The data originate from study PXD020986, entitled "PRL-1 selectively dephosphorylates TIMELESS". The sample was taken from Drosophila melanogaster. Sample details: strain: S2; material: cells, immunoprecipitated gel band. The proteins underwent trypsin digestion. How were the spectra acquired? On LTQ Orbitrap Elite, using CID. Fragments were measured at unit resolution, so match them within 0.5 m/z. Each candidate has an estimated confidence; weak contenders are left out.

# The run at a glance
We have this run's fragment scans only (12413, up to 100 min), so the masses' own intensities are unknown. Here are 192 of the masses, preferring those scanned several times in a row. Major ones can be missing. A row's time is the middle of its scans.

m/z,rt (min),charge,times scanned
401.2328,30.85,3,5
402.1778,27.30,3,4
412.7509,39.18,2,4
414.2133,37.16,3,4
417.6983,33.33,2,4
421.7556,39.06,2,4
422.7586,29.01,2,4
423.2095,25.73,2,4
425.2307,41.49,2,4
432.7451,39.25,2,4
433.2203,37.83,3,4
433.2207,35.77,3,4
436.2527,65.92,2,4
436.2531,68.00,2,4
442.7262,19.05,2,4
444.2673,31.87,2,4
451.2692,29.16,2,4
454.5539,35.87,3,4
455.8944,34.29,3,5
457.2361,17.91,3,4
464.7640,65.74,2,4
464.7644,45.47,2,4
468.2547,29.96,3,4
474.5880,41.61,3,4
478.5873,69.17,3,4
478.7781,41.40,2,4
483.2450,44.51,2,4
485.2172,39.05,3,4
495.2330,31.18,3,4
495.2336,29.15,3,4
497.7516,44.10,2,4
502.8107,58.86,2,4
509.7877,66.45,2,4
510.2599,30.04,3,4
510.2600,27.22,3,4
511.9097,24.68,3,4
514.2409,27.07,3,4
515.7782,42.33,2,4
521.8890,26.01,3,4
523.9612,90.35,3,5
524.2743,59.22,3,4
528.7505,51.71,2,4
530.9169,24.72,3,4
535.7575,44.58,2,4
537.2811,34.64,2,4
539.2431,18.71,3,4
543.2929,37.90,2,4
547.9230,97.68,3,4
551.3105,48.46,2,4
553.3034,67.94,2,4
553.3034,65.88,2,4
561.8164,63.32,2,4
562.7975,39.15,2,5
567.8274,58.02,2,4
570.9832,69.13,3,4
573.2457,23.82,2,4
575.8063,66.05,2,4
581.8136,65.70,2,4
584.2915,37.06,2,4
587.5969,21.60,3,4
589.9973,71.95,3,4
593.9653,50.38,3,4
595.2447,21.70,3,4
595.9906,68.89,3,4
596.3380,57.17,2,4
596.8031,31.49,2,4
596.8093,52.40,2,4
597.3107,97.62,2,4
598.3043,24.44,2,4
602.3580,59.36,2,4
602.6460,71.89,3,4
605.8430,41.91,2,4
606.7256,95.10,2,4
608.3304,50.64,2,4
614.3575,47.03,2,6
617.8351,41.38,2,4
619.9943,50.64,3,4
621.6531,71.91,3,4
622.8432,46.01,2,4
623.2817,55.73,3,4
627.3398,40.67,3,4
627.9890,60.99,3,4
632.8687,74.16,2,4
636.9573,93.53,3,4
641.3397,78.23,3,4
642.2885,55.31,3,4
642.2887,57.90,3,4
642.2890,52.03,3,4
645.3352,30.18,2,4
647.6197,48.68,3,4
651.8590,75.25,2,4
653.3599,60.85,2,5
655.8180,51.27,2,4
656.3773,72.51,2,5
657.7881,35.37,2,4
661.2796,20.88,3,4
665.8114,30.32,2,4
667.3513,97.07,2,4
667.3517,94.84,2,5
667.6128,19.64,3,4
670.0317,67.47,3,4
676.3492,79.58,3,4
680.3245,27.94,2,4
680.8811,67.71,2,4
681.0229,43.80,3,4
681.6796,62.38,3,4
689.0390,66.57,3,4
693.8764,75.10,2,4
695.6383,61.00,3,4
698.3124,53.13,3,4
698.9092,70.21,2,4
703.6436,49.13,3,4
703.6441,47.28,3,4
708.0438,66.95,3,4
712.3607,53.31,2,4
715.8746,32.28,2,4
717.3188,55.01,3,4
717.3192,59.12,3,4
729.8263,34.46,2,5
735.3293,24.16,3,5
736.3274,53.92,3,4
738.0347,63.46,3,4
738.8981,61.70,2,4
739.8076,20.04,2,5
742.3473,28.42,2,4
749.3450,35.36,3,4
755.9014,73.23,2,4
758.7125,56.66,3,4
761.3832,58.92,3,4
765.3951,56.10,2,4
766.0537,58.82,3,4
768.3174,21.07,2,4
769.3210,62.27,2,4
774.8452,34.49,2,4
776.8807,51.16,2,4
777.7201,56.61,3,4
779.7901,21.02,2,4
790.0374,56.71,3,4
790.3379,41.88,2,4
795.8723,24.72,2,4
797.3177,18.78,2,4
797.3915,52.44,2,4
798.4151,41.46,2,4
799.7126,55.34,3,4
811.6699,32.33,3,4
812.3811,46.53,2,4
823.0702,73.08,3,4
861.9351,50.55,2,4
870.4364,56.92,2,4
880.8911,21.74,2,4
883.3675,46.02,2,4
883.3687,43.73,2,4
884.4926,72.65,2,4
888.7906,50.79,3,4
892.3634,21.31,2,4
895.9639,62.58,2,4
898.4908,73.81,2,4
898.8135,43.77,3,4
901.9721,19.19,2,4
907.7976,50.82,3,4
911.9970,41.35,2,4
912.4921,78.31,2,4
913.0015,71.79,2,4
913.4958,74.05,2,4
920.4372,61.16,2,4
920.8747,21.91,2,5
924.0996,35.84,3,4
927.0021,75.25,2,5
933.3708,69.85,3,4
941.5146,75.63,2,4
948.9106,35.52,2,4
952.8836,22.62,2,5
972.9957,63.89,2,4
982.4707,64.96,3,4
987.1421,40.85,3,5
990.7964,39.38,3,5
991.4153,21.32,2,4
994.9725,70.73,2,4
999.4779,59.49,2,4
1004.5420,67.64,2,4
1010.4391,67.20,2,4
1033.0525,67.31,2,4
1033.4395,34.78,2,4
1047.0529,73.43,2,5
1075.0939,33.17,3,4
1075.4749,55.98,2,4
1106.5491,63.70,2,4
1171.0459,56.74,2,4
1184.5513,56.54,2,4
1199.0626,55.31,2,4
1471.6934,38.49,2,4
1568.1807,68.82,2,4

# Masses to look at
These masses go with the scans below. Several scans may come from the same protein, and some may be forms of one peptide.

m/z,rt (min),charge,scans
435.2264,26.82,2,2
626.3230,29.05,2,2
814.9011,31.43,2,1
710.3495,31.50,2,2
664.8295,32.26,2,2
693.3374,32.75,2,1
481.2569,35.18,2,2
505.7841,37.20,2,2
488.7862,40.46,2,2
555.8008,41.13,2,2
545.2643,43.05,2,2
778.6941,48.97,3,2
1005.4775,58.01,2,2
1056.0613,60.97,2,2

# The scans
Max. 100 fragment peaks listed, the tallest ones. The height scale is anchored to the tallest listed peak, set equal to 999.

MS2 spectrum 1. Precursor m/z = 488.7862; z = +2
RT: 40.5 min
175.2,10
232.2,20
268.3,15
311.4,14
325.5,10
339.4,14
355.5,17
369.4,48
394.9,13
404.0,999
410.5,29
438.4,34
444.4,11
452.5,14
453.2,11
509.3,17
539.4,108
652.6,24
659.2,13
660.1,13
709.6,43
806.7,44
Shortlist:
1. GLPGLAVHGR, 0.99
From: Collagen alpha-1(IV) chain (Col4a1, P08120)
Fragment assignments: 232.2 y2, 369.4 y3, 404.0 y8 2+, 410.5 a5, 438.4 b5, 539.4 y5, 652.6 y6, 709.6 y7, 806.7 y8

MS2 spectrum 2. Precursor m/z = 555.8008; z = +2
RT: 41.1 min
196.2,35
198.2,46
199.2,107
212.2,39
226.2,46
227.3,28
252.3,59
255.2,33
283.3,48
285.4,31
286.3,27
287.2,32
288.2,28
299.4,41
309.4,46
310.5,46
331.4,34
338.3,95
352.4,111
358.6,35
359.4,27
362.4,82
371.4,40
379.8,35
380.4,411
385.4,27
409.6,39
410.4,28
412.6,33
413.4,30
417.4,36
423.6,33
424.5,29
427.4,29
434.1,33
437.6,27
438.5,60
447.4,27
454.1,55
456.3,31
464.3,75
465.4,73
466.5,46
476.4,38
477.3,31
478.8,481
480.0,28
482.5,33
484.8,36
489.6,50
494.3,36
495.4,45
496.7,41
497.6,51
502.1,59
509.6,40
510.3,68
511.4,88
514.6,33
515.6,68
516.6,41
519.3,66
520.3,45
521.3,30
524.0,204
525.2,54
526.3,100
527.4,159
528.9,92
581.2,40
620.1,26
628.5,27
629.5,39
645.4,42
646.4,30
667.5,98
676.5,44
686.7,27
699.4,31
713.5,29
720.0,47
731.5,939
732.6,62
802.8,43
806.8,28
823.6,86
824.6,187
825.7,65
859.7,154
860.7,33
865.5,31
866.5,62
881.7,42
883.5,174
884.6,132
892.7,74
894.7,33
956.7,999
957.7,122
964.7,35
Shortlist:
1. GPPGAPGLM(+15.99)GIK, 0.99
From: Collagen alpha-1(IV) chain (Col4a1, P08120)
Fragment assignments: 252.3 b3, 352.4 a5, 362.4 b5-H2O, 380.4 b5, 447.4 y4-NH3, 464.3 y4, 478.8 y10 2+, 527.4 y11 2+, 629.5 b8-H2O, 731.5 y7, 732.6 y7 isotope, 859.7 y9, 860.7 y9 isotope, 956.7 y10, 957.7 y10 isotope, 964.7 b11

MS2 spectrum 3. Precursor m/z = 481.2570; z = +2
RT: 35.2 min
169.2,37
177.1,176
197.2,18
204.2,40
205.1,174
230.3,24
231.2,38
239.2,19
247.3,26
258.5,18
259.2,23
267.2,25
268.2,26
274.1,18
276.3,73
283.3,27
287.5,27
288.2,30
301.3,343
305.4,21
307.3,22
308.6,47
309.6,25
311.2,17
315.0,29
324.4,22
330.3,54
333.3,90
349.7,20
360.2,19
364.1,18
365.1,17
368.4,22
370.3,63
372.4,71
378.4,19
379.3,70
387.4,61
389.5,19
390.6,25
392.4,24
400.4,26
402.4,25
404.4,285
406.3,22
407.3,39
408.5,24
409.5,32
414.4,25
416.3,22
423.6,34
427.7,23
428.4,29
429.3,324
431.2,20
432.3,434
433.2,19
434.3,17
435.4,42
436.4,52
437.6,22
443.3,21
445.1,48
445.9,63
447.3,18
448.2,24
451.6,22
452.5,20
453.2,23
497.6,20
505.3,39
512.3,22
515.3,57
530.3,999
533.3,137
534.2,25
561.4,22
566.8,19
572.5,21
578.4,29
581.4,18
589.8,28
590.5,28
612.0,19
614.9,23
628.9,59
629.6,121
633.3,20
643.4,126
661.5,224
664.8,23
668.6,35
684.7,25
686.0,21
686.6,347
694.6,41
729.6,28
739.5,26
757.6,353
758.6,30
Shortlist:
1. GFAGVTGAPGK, 0.99
From: Collagen alpha-1(IV) chain (Col4a1, P08120)
Fragment assignments: 177.1 a2, 204.2 y2, 205.1 b2, 276.3 b3, 301.3 y3, 333.3 b4, 372.4 y4, 404.4 a5, 414.4 b5-H2O, 429.3 y5, 432.3 b5, 433.2 b5 isotope, 515.3 b6-H2O, 530.3 y6, 533.3 b6, 534.2 b6 isotope, 590.5 b7, 629.6 y7, 643.4 b8-H2O, 661.5 b8, 686.6 y8, 757.6 y9

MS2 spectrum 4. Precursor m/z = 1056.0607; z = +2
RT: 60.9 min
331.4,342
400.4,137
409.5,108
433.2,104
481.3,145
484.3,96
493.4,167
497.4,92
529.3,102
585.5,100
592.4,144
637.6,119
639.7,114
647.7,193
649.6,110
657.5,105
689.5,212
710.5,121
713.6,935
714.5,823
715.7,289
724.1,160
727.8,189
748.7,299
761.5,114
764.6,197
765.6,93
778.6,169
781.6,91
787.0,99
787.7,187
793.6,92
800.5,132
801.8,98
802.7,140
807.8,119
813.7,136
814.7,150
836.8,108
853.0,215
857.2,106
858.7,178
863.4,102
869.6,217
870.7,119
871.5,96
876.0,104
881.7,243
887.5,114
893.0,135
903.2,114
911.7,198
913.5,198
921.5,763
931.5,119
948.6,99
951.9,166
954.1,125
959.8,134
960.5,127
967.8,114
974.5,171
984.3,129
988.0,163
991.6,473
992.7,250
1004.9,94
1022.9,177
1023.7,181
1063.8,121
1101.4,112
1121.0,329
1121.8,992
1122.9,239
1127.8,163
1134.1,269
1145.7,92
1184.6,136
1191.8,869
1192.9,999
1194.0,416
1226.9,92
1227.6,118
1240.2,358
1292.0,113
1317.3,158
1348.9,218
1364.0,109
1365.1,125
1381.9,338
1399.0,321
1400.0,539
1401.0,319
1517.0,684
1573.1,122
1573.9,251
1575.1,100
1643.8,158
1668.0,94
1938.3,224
Shortlist:
1. GDVGPIGPAGVAGPPGVPGIDGVR, 0.90
From: Collagen alpha-1(IV) chain (Col4a1, P08120)
Fragment assignments: 331.4 y3, 713.6 y7, 764.6 b9, 765.6 b9 isotope, 793.6 a10, 869.6 y9, 870.7 y9 isotope, 991.6 b12, 992.7 b12 isotope, 1063.8 y11, 1121.0 y12, 1127.8 b14-H2O, 1145.7 b14, 1191.8 y13, 1399.0 b17, 1573.1 y18

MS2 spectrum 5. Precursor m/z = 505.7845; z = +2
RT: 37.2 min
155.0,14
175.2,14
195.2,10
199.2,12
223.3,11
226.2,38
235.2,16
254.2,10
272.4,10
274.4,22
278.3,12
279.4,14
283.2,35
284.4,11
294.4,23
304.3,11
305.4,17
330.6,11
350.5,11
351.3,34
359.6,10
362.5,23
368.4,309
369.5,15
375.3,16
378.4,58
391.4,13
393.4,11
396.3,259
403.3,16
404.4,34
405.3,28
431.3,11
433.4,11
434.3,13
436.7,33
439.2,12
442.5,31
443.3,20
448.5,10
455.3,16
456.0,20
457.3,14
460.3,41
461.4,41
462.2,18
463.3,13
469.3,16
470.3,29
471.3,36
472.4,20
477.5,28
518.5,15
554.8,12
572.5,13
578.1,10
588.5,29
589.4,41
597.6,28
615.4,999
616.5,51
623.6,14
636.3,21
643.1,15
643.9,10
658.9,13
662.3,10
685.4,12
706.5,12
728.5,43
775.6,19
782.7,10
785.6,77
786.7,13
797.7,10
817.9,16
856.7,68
Shortlist:
1. GPAGIPGVSGAK, 0.99
From: Collagen alpha-1(IV) chain (Col4a1, P08120)
Fragment assignments: 226.2 b3, 283.2 b4, 368.4 a5, 378.4 b5-H2O, 396.3 b5, 461.4 y5, 477.5 y11 2+, 615.4 y7, 616.5 y7 isotope, 728.5 y8, 785.6 y9, 786.7 y9 isotope, 856.7 y10

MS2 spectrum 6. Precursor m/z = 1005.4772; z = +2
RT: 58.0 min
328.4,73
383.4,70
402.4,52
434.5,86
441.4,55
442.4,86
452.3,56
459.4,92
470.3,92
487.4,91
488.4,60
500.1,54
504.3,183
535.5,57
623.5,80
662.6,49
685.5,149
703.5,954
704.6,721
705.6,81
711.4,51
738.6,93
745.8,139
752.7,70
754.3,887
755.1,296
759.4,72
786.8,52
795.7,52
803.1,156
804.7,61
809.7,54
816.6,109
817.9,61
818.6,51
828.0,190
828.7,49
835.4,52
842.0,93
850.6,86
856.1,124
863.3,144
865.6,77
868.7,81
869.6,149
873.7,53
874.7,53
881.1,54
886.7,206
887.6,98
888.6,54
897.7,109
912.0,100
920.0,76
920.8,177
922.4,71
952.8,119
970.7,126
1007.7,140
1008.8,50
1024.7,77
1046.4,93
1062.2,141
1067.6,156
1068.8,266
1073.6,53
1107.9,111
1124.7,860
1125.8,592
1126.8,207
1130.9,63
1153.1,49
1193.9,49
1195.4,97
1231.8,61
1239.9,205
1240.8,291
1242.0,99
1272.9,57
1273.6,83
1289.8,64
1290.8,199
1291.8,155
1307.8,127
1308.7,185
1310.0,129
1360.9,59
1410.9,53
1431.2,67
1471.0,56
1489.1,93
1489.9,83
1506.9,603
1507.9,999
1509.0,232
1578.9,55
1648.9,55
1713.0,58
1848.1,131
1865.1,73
Shortlist:
1. GNQGFPGLDGPPGLPGDASEK, 0.99
From: Collagen alpha-1(IV) chain (Col4a1, P08120)
Fragment assignments: 434.5 y4, 487.4 b5-NH3, 504.3 b5, 685.5 y7-H2O, 703.5 y7, 754.3 y16 2+, 816.6 y8, 856.1 y18 2+, 869.6 b9-NH3, 873.7 y9, 886.7 b9, 887.6 b9 isotope, 920.0 y19 2+, 970.7 y10, 1067.6 y11, 1124.7 y12, 1125.8 y12 isotope, 1289.8 b14-H2O, 1290.8 b14-NH3, 1291.8 b14-NH3 isotope, 1307.8 b14, 1506.9 y16

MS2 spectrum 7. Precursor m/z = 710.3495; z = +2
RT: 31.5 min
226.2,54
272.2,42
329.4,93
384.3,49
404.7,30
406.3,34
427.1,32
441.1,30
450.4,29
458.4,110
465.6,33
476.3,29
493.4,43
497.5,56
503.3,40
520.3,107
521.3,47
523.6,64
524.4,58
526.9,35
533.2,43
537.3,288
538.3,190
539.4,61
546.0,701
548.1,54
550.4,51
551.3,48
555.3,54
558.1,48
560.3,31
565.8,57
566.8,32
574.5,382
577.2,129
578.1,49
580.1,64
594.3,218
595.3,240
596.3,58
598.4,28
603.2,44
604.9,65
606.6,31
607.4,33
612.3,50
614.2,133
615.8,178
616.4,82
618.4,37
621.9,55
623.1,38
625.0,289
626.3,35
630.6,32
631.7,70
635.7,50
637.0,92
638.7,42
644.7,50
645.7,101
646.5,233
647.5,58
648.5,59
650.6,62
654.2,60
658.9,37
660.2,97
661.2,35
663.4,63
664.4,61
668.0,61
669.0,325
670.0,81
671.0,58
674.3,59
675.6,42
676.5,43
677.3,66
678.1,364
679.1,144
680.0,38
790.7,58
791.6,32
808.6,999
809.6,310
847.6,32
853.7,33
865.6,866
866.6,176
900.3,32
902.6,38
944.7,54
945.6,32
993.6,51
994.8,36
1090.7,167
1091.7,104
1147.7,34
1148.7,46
Shortlist:
1. GNTGPQGPPGVEGPR, 0.99
From: Collagen alpha-1(IV) chain (Col4a1, P08120)
Fragment assignments: 272.2 y2, 329.4 y3, 458.4 y4, 537.3 b6-H2O, 546.0 y11 2+, 555.3 b6, 574.5 y12 2+, 594.3 b7-H2O, 595.3 b7-NH3, 612.3 b7, 614.2 y6, 625.0 y13 2+, 808.6 y8, 809.6 y8 isotope, 847.6 y9-H2O, 865.6 y9, 866.6 y9 isotope, 944.7 b11-H2O, 993.6 y10, 994.8 y10 isotope, 1090.7 y11, 1147.7 y12, 1148.7 b13

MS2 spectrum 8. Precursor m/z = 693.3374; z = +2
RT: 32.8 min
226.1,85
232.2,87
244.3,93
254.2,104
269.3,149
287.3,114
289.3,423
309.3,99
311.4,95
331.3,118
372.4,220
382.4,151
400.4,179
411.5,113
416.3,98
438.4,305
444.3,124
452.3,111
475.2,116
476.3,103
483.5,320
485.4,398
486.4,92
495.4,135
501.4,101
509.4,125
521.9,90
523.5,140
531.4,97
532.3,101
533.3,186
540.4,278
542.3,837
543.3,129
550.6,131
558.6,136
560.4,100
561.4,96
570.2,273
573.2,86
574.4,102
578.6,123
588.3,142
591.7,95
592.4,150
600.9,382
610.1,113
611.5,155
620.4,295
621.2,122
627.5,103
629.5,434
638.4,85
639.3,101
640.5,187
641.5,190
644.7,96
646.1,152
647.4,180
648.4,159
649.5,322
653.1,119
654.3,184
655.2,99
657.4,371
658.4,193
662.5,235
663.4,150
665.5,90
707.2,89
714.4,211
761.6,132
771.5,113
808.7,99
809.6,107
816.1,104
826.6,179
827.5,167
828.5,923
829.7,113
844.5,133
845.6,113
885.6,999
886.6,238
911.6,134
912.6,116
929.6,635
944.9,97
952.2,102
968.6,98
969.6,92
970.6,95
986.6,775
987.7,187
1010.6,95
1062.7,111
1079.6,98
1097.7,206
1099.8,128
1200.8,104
Shortlist:
1. GATGLTGND(+57.02)GPVGGR, 0.70
From: Collagen alpha-1(IV) chain (Col4a1, P08120), if the peptide is right
Fragment assignments: 232.2 y2, 269.3 b4-H2O, 287.3 b4, 289.3 y3, 382.4 b5-H2O, 400.4 b5, 483.5 b6-H2O, 485.4 y5, 486.4 y5 isotope, 501.4 b6, 540.4 b7-H2O, 542.3 y6, 543.3 y6 isotope, 550.6 y11 2+, 629.5 y13 2+, 714.4 y7, 828.5 y8, 829.7 y8 isotope, 844.5 b9, 885.6 y9, 886.6 y9 isotope, 968.6 y10-H2O, 986.6 y10, 987.7 y10 isotope, 1079.6 b12-H2O, 1097.7 b12, 1099.8 y11

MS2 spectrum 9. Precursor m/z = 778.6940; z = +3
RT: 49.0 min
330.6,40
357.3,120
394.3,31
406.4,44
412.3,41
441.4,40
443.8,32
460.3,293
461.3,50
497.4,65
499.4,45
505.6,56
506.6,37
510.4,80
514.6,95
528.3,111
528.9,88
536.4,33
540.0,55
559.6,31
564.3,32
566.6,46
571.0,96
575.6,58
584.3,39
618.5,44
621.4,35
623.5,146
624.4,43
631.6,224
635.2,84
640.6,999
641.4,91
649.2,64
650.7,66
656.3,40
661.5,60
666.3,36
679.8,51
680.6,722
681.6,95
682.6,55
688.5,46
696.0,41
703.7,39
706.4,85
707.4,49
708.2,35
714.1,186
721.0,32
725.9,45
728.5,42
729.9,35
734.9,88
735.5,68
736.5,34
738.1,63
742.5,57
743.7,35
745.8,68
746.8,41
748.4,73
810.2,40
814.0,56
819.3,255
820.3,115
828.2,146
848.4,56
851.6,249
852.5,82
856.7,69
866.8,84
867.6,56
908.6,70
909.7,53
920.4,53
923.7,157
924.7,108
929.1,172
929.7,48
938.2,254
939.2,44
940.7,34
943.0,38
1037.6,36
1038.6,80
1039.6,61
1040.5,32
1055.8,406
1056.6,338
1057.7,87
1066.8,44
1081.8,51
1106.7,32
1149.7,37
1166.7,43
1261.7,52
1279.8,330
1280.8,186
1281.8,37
Shortlist:
1. GDRGPTGPIGFP(+15.99)GADGSVGYP(+15.99)GDR, 0.75
From: Collagen alpha-1(IV) chain (Col4a1, P08120), if the peptide is right
Fragment assignments: 460.3 y4, 461.3 y4 isotope, 623.5 y5, 631.6 y13-H2O 2+, 640.6 y13 2+, 680.6 y6, 681.6 y6 isotope, 706.4 b15 2+, 714.1 y14 2+, 734.9 b16 2+, 819.3 b18-H2O 2+, 828.2 b18 2+, 851.6 b9, 852.5 b9 isotope, 866.8 y8, 908.6 b10, 923.7 y9, 924.7 y9 isotope, 929.1 b20-H2O 2+, 938.2 b20 2+, 1038.6 y10, 1039.6 y10 isotope, 1055.8 b11, 1056.6 b11 isotope, 1081.8 y22 2+, 1166.7 y12, 1279.8 y13, 1280.8 y13 isotope

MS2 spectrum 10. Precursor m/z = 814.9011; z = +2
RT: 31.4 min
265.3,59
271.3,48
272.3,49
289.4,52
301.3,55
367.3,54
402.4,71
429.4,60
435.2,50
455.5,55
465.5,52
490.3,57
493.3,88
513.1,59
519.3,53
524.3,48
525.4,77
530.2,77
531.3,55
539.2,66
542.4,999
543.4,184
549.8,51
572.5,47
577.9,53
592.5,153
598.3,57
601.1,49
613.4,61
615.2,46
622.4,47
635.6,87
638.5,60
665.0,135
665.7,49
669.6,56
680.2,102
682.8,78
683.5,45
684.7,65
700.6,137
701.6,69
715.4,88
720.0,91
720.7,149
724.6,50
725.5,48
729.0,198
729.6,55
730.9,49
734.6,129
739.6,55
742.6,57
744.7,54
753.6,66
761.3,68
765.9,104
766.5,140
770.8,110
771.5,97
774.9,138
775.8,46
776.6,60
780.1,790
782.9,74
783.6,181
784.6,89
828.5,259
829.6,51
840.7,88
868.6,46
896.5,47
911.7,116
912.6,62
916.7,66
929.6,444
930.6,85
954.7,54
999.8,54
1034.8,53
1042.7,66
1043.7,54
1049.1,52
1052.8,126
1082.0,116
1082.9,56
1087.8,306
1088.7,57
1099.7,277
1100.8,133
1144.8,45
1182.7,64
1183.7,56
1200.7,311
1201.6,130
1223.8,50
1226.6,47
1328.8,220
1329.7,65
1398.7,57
Shortlist:
1. GDKGATGLTGNDGPVGGR, 0.99
From: Collagen alpha-1(IV) chain (Col4a1, P08120)
Fragment assignments: 271.3 y3-H2O, 272.3 y3-NH3, 289.4 y3, 301.3 b3, 429.4 b5, 525.4 y6-NH3, 542.4 y6, 543.4 y6 isotope, 665.0 y15 2+, 700.6 b8, 701.6 b8 isotope, 720.0 y16-H2O 2+, 729.0 y16 2+, 753.6 y8-H2O, 771.5 y8, 783.6 b9-H2O, 784.6 b9-H2O isotope, 828.5 y9, 829.6 y9 isotope, 929.6 y10, 930.6 y10 isotope, 1042.7 y11, 1043.7 y11 isotope, 1087.8 b12, 1088.7 b12 isotope, 1099.7 y12, 1100.8 y12 isotope, 1144.8 b13, 1182.7 y13-H2O, 1200.7 y13, 1201.6 y13 isotope, 1223.8 b14-H2O, 1328.8 y15, 1329.7 y15 isotope

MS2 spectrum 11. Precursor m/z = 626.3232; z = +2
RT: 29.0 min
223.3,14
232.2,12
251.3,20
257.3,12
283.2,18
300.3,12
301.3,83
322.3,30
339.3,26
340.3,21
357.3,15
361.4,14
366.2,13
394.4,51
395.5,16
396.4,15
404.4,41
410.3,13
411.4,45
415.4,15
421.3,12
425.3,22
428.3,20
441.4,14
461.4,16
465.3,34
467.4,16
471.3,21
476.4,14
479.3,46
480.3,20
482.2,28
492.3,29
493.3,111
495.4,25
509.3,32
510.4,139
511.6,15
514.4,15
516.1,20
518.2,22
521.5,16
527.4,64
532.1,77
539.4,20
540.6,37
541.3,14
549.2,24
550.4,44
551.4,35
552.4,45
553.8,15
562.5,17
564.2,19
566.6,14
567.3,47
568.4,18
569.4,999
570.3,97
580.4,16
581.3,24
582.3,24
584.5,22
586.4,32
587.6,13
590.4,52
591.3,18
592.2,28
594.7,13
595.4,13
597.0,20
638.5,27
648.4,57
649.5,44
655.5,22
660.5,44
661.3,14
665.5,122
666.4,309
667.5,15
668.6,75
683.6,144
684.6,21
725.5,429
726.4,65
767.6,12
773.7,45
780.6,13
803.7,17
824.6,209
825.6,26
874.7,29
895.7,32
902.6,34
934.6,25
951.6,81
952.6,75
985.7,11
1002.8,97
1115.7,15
Shortlist:
1. GNQGAVGVPGNPGK, 0.99
From: Collagen alpha-1(IV) chain (Col4a1, P08120)
Fragment assignments: 301.3 y3, 339.3 b4-H2O, 411.4 b5-NH3, 428.3 b5, 509.3 b6-H2O, 510.4 b6-NH3, 527.4 b6, 552.4 y6-NH3, 567.3 b7-NH3, 568.4 b7-NH3 isotope, 569.4 y6, 570.3 y6 isotope, 584.5 b7, 655.5 a8, 665.5 b8-H2O, 666.4 b8-NH3, 667.5 b8-NH3 isotope, 668.6 y7, 683.6 b8, 684.6 b8 isotope, 725.5 y8, 726.4 y8 isotope, 824.6 y9, 825.6 y9 isotope, 895.7 y10, 951.6 b11

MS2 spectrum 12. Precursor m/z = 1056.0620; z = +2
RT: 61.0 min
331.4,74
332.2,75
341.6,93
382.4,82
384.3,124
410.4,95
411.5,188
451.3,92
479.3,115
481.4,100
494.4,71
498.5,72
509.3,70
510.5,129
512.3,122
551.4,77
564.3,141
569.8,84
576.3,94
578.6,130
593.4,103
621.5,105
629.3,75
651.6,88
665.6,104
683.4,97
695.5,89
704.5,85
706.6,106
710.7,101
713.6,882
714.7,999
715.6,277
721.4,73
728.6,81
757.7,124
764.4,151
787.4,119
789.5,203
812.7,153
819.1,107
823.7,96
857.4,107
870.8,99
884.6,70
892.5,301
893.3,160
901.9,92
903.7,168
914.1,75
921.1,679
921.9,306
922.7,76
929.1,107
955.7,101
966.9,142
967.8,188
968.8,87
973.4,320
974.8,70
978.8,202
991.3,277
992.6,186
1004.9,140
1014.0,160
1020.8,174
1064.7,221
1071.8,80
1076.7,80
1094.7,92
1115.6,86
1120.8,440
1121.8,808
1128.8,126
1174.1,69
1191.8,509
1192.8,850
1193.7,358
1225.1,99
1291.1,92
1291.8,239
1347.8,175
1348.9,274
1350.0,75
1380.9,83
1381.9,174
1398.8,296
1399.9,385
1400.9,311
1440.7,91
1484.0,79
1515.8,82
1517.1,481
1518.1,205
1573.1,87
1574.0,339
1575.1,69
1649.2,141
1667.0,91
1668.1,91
Same precursor as scan 4 and at about the same time. Shared peaks include that scan's b9, b17, y3, y7, y12, y13 and y18.
Shortlist:
1. GDVGPIGPAGVAGPPGVPGIDGVR, 0.90
From: Collagen alpha-1(IV) chain (Col4a1, P08120)
Fragment assignments: 331.4 y3, 578.6 b7-H2O, 665.6 a8 or y15-H2O 2+, 695.5 y7-H2O, 713.6 y7, 764.4 b9, 812.7 y8, 892.5 y20 2+ or a11, 966.9 y10, 1120.8 y12, 1191.8 y13, 1347.8 y15, 1380.9 b17-H2O, 1398.8 b17, 1515.8 y17, 1573.1 y18

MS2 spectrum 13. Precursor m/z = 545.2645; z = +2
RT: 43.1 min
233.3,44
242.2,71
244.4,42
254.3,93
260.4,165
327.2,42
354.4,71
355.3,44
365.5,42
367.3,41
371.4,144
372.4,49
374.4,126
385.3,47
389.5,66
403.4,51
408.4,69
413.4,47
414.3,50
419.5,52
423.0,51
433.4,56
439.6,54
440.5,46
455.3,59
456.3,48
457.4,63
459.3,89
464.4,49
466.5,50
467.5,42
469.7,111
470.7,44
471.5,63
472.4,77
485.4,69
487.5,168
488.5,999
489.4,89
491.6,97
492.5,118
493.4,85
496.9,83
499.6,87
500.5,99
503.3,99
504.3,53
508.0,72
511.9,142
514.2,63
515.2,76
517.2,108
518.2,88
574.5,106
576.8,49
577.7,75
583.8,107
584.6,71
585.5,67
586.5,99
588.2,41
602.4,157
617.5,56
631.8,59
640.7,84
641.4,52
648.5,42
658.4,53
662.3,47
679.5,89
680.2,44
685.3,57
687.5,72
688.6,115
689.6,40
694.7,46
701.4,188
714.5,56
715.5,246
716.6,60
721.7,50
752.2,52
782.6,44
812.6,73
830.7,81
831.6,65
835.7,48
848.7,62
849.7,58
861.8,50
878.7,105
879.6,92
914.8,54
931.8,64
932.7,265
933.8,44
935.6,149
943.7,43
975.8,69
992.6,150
Shortlist:
1. PGSC(+57.02)ALDEIK, 0.99
From: Collagen alpha-1(IV) chain (Col4a1, P08120)
Fragment assignments: 260.4 y2, 371.4 y3-H2O, 374.4 a4, 389.5 y3, 455.3 b5-H2O, 496.9 y9 2+, 586.5 b6, 617.5 y5, 688.6 y6, 689.6 y6 isotope, 701.4 b7, 812.6 b8-H2O, 935.6 y8, 992.6 y9

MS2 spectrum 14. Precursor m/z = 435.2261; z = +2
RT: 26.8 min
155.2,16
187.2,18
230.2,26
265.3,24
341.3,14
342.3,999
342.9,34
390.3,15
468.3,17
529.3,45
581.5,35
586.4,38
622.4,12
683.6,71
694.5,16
Shortlist:
1. GEPGPSGLR, 0.90
From: Collagen alpha-1(IV) chain (Col4a1, P08120)
Fragment assignments: 187.2 b2, 265.3 y5 2+, 342.3 y7 2+, 529.3 y5, 586.4 y6, 683.6 y7

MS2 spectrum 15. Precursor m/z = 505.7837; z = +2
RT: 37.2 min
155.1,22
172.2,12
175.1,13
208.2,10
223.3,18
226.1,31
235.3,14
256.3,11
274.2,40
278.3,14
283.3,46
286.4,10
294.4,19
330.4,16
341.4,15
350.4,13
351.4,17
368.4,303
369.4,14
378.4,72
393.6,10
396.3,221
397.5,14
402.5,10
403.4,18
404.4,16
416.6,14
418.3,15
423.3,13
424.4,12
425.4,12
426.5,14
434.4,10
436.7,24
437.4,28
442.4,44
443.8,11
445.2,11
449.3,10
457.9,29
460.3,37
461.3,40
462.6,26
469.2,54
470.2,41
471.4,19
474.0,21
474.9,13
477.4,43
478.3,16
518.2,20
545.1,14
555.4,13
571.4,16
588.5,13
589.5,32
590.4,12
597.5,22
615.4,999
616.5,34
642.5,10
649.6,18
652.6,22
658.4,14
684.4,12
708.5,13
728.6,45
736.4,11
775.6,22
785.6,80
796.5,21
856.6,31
Same precursor as scan 5 and at about the same time. Recurring here: scan 5's b4, b5, y5, y7, y8, y9, y10 and y11 2+.
Shortlist:
1. GPAGIPGVSGAK, 0.99
From: Collagen alpha-1(IV) chain (Col4a1, P08120)
Fragment assignments: 155.1 b2, 226.1 b3, 283.3 b4, 368.4 a5, 378.4 b5-H2O, 396.3 b5, 397.5 b5 isotope, 461.3 y5, 477.4 y11 2+, 597.5 y7-H2O, 615.4 y7, 616.5 y7 isotope, 728.6 y8, 775.6 b10-H2O, 785.6 y9, 856.6 y10

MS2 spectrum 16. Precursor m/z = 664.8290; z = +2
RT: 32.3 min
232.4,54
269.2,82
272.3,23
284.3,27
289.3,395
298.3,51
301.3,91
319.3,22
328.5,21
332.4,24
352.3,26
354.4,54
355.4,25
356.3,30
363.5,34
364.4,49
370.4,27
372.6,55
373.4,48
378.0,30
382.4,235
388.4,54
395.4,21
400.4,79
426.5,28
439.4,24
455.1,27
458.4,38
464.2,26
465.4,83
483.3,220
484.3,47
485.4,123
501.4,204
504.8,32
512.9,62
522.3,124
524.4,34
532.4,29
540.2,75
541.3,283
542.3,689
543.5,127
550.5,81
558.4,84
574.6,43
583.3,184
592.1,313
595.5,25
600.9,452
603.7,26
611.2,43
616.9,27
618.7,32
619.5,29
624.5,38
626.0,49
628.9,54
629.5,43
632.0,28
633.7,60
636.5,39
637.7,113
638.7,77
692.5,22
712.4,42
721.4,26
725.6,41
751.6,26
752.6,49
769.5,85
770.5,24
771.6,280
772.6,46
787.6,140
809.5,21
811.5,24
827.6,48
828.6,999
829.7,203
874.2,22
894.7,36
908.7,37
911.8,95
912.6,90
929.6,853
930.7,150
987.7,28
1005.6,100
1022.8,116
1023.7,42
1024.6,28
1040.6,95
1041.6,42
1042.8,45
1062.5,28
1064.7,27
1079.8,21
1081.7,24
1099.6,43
Compared with scan 10, this peptide measures about 300.14 Da lighter. Recurring here: that scan's y3, y6, y8, y9, y10 and y12. Moved by the same mass: scan 10's b8 to 400.4 (b5 here), b12 to 787.6 (b9 here).
Shortlist:
1. GATGLTGNDGPVGGR, 0.99
From: Collagen alpha-1(IV) chain (Col4a1, P08120)
Fragment assignments: 232.4 y2, 269.2 b4-H2O, 272.3 y3-NH3, 289.3 y3, 382.4 b5-H2O, 388.4 y4, 400.4 b5, 465.4 y10 2+, 483.3 b6-H2O, 484.3 b6-H2O isotope, 485.4 y5, 501.4 b6, 524.4 y6-H2O, 542.3 y6, 543.5 y6 isotope, 550.5 y12 2+, 558.4 b7, 592.1 y13-H2O 2+, 600.9 y13 2+, 769.5 b9-H2O, 771.6 y8, 772.6 y8 isotope, 787.6 b9, 811.5 y9-NH3, 827.6 b10-NH3, 828.6 y9, 829.7 y9 isotope, 912.6 y10-NH3, 929.6 y10, 930.7 y10 isotope, 1040.6 b12, 1041.6 b12 isotope, 1081.7 y12-H2O, 1099.6 y12

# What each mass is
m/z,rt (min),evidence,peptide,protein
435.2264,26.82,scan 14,GEPGPSGLR,Col4a1
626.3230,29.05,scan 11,GNQGAVGVPGNPGK,Col4a1
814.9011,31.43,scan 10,GDKGATGLTGNDGPVGGR,Col4a1
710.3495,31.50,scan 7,GNTGPQGPPGVEGPR,Col4a1
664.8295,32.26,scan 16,GATGLTGNDGPVGGR,Col4a1
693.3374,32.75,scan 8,GATGLTGND(+57.02)GPVGGR (uncertain),"Col4a1, if the peptide is right"
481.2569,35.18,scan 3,GFAGVTGAPGK,Col4a1
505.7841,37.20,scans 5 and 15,GPAGIPGVSGAK,Col4a1
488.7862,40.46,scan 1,GLPGLAVHGR,Col4a1
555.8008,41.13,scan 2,GPPGAPGLM(+15.99)GIK,Col4a1
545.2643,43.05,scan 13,PGSC(+57.02)ALDEIK,Col4a1
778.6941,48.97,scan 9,GDRGPTGPIGFP(+15.99)GADGSVGYP(+15.99)GDR (uncertain),"Col4a1, if the peptide is right"
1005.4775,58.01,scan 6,GNQGFPGLDGPPGLPGDASEK,Col4a1
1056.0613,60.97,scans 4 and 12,GDVGPIGPAGVAGPPGVPGIDGVR,Col4a1

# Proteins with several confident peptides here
- Scans 1, 2, 3, 4, 5, 6, 7, 10, 11, 12, 13, 14, 15 and 16: 12 peptides of Collagen alpha-1(IV) chain (Col4a1, P08120). These scans cover residues 748-757, 792-806, 816-829, 911-934, 968-978, 980-1021, 1043-1063, 1067-1075 and 1091-1100 of its 1779 residues. Scans 8 and 9 may belong here too.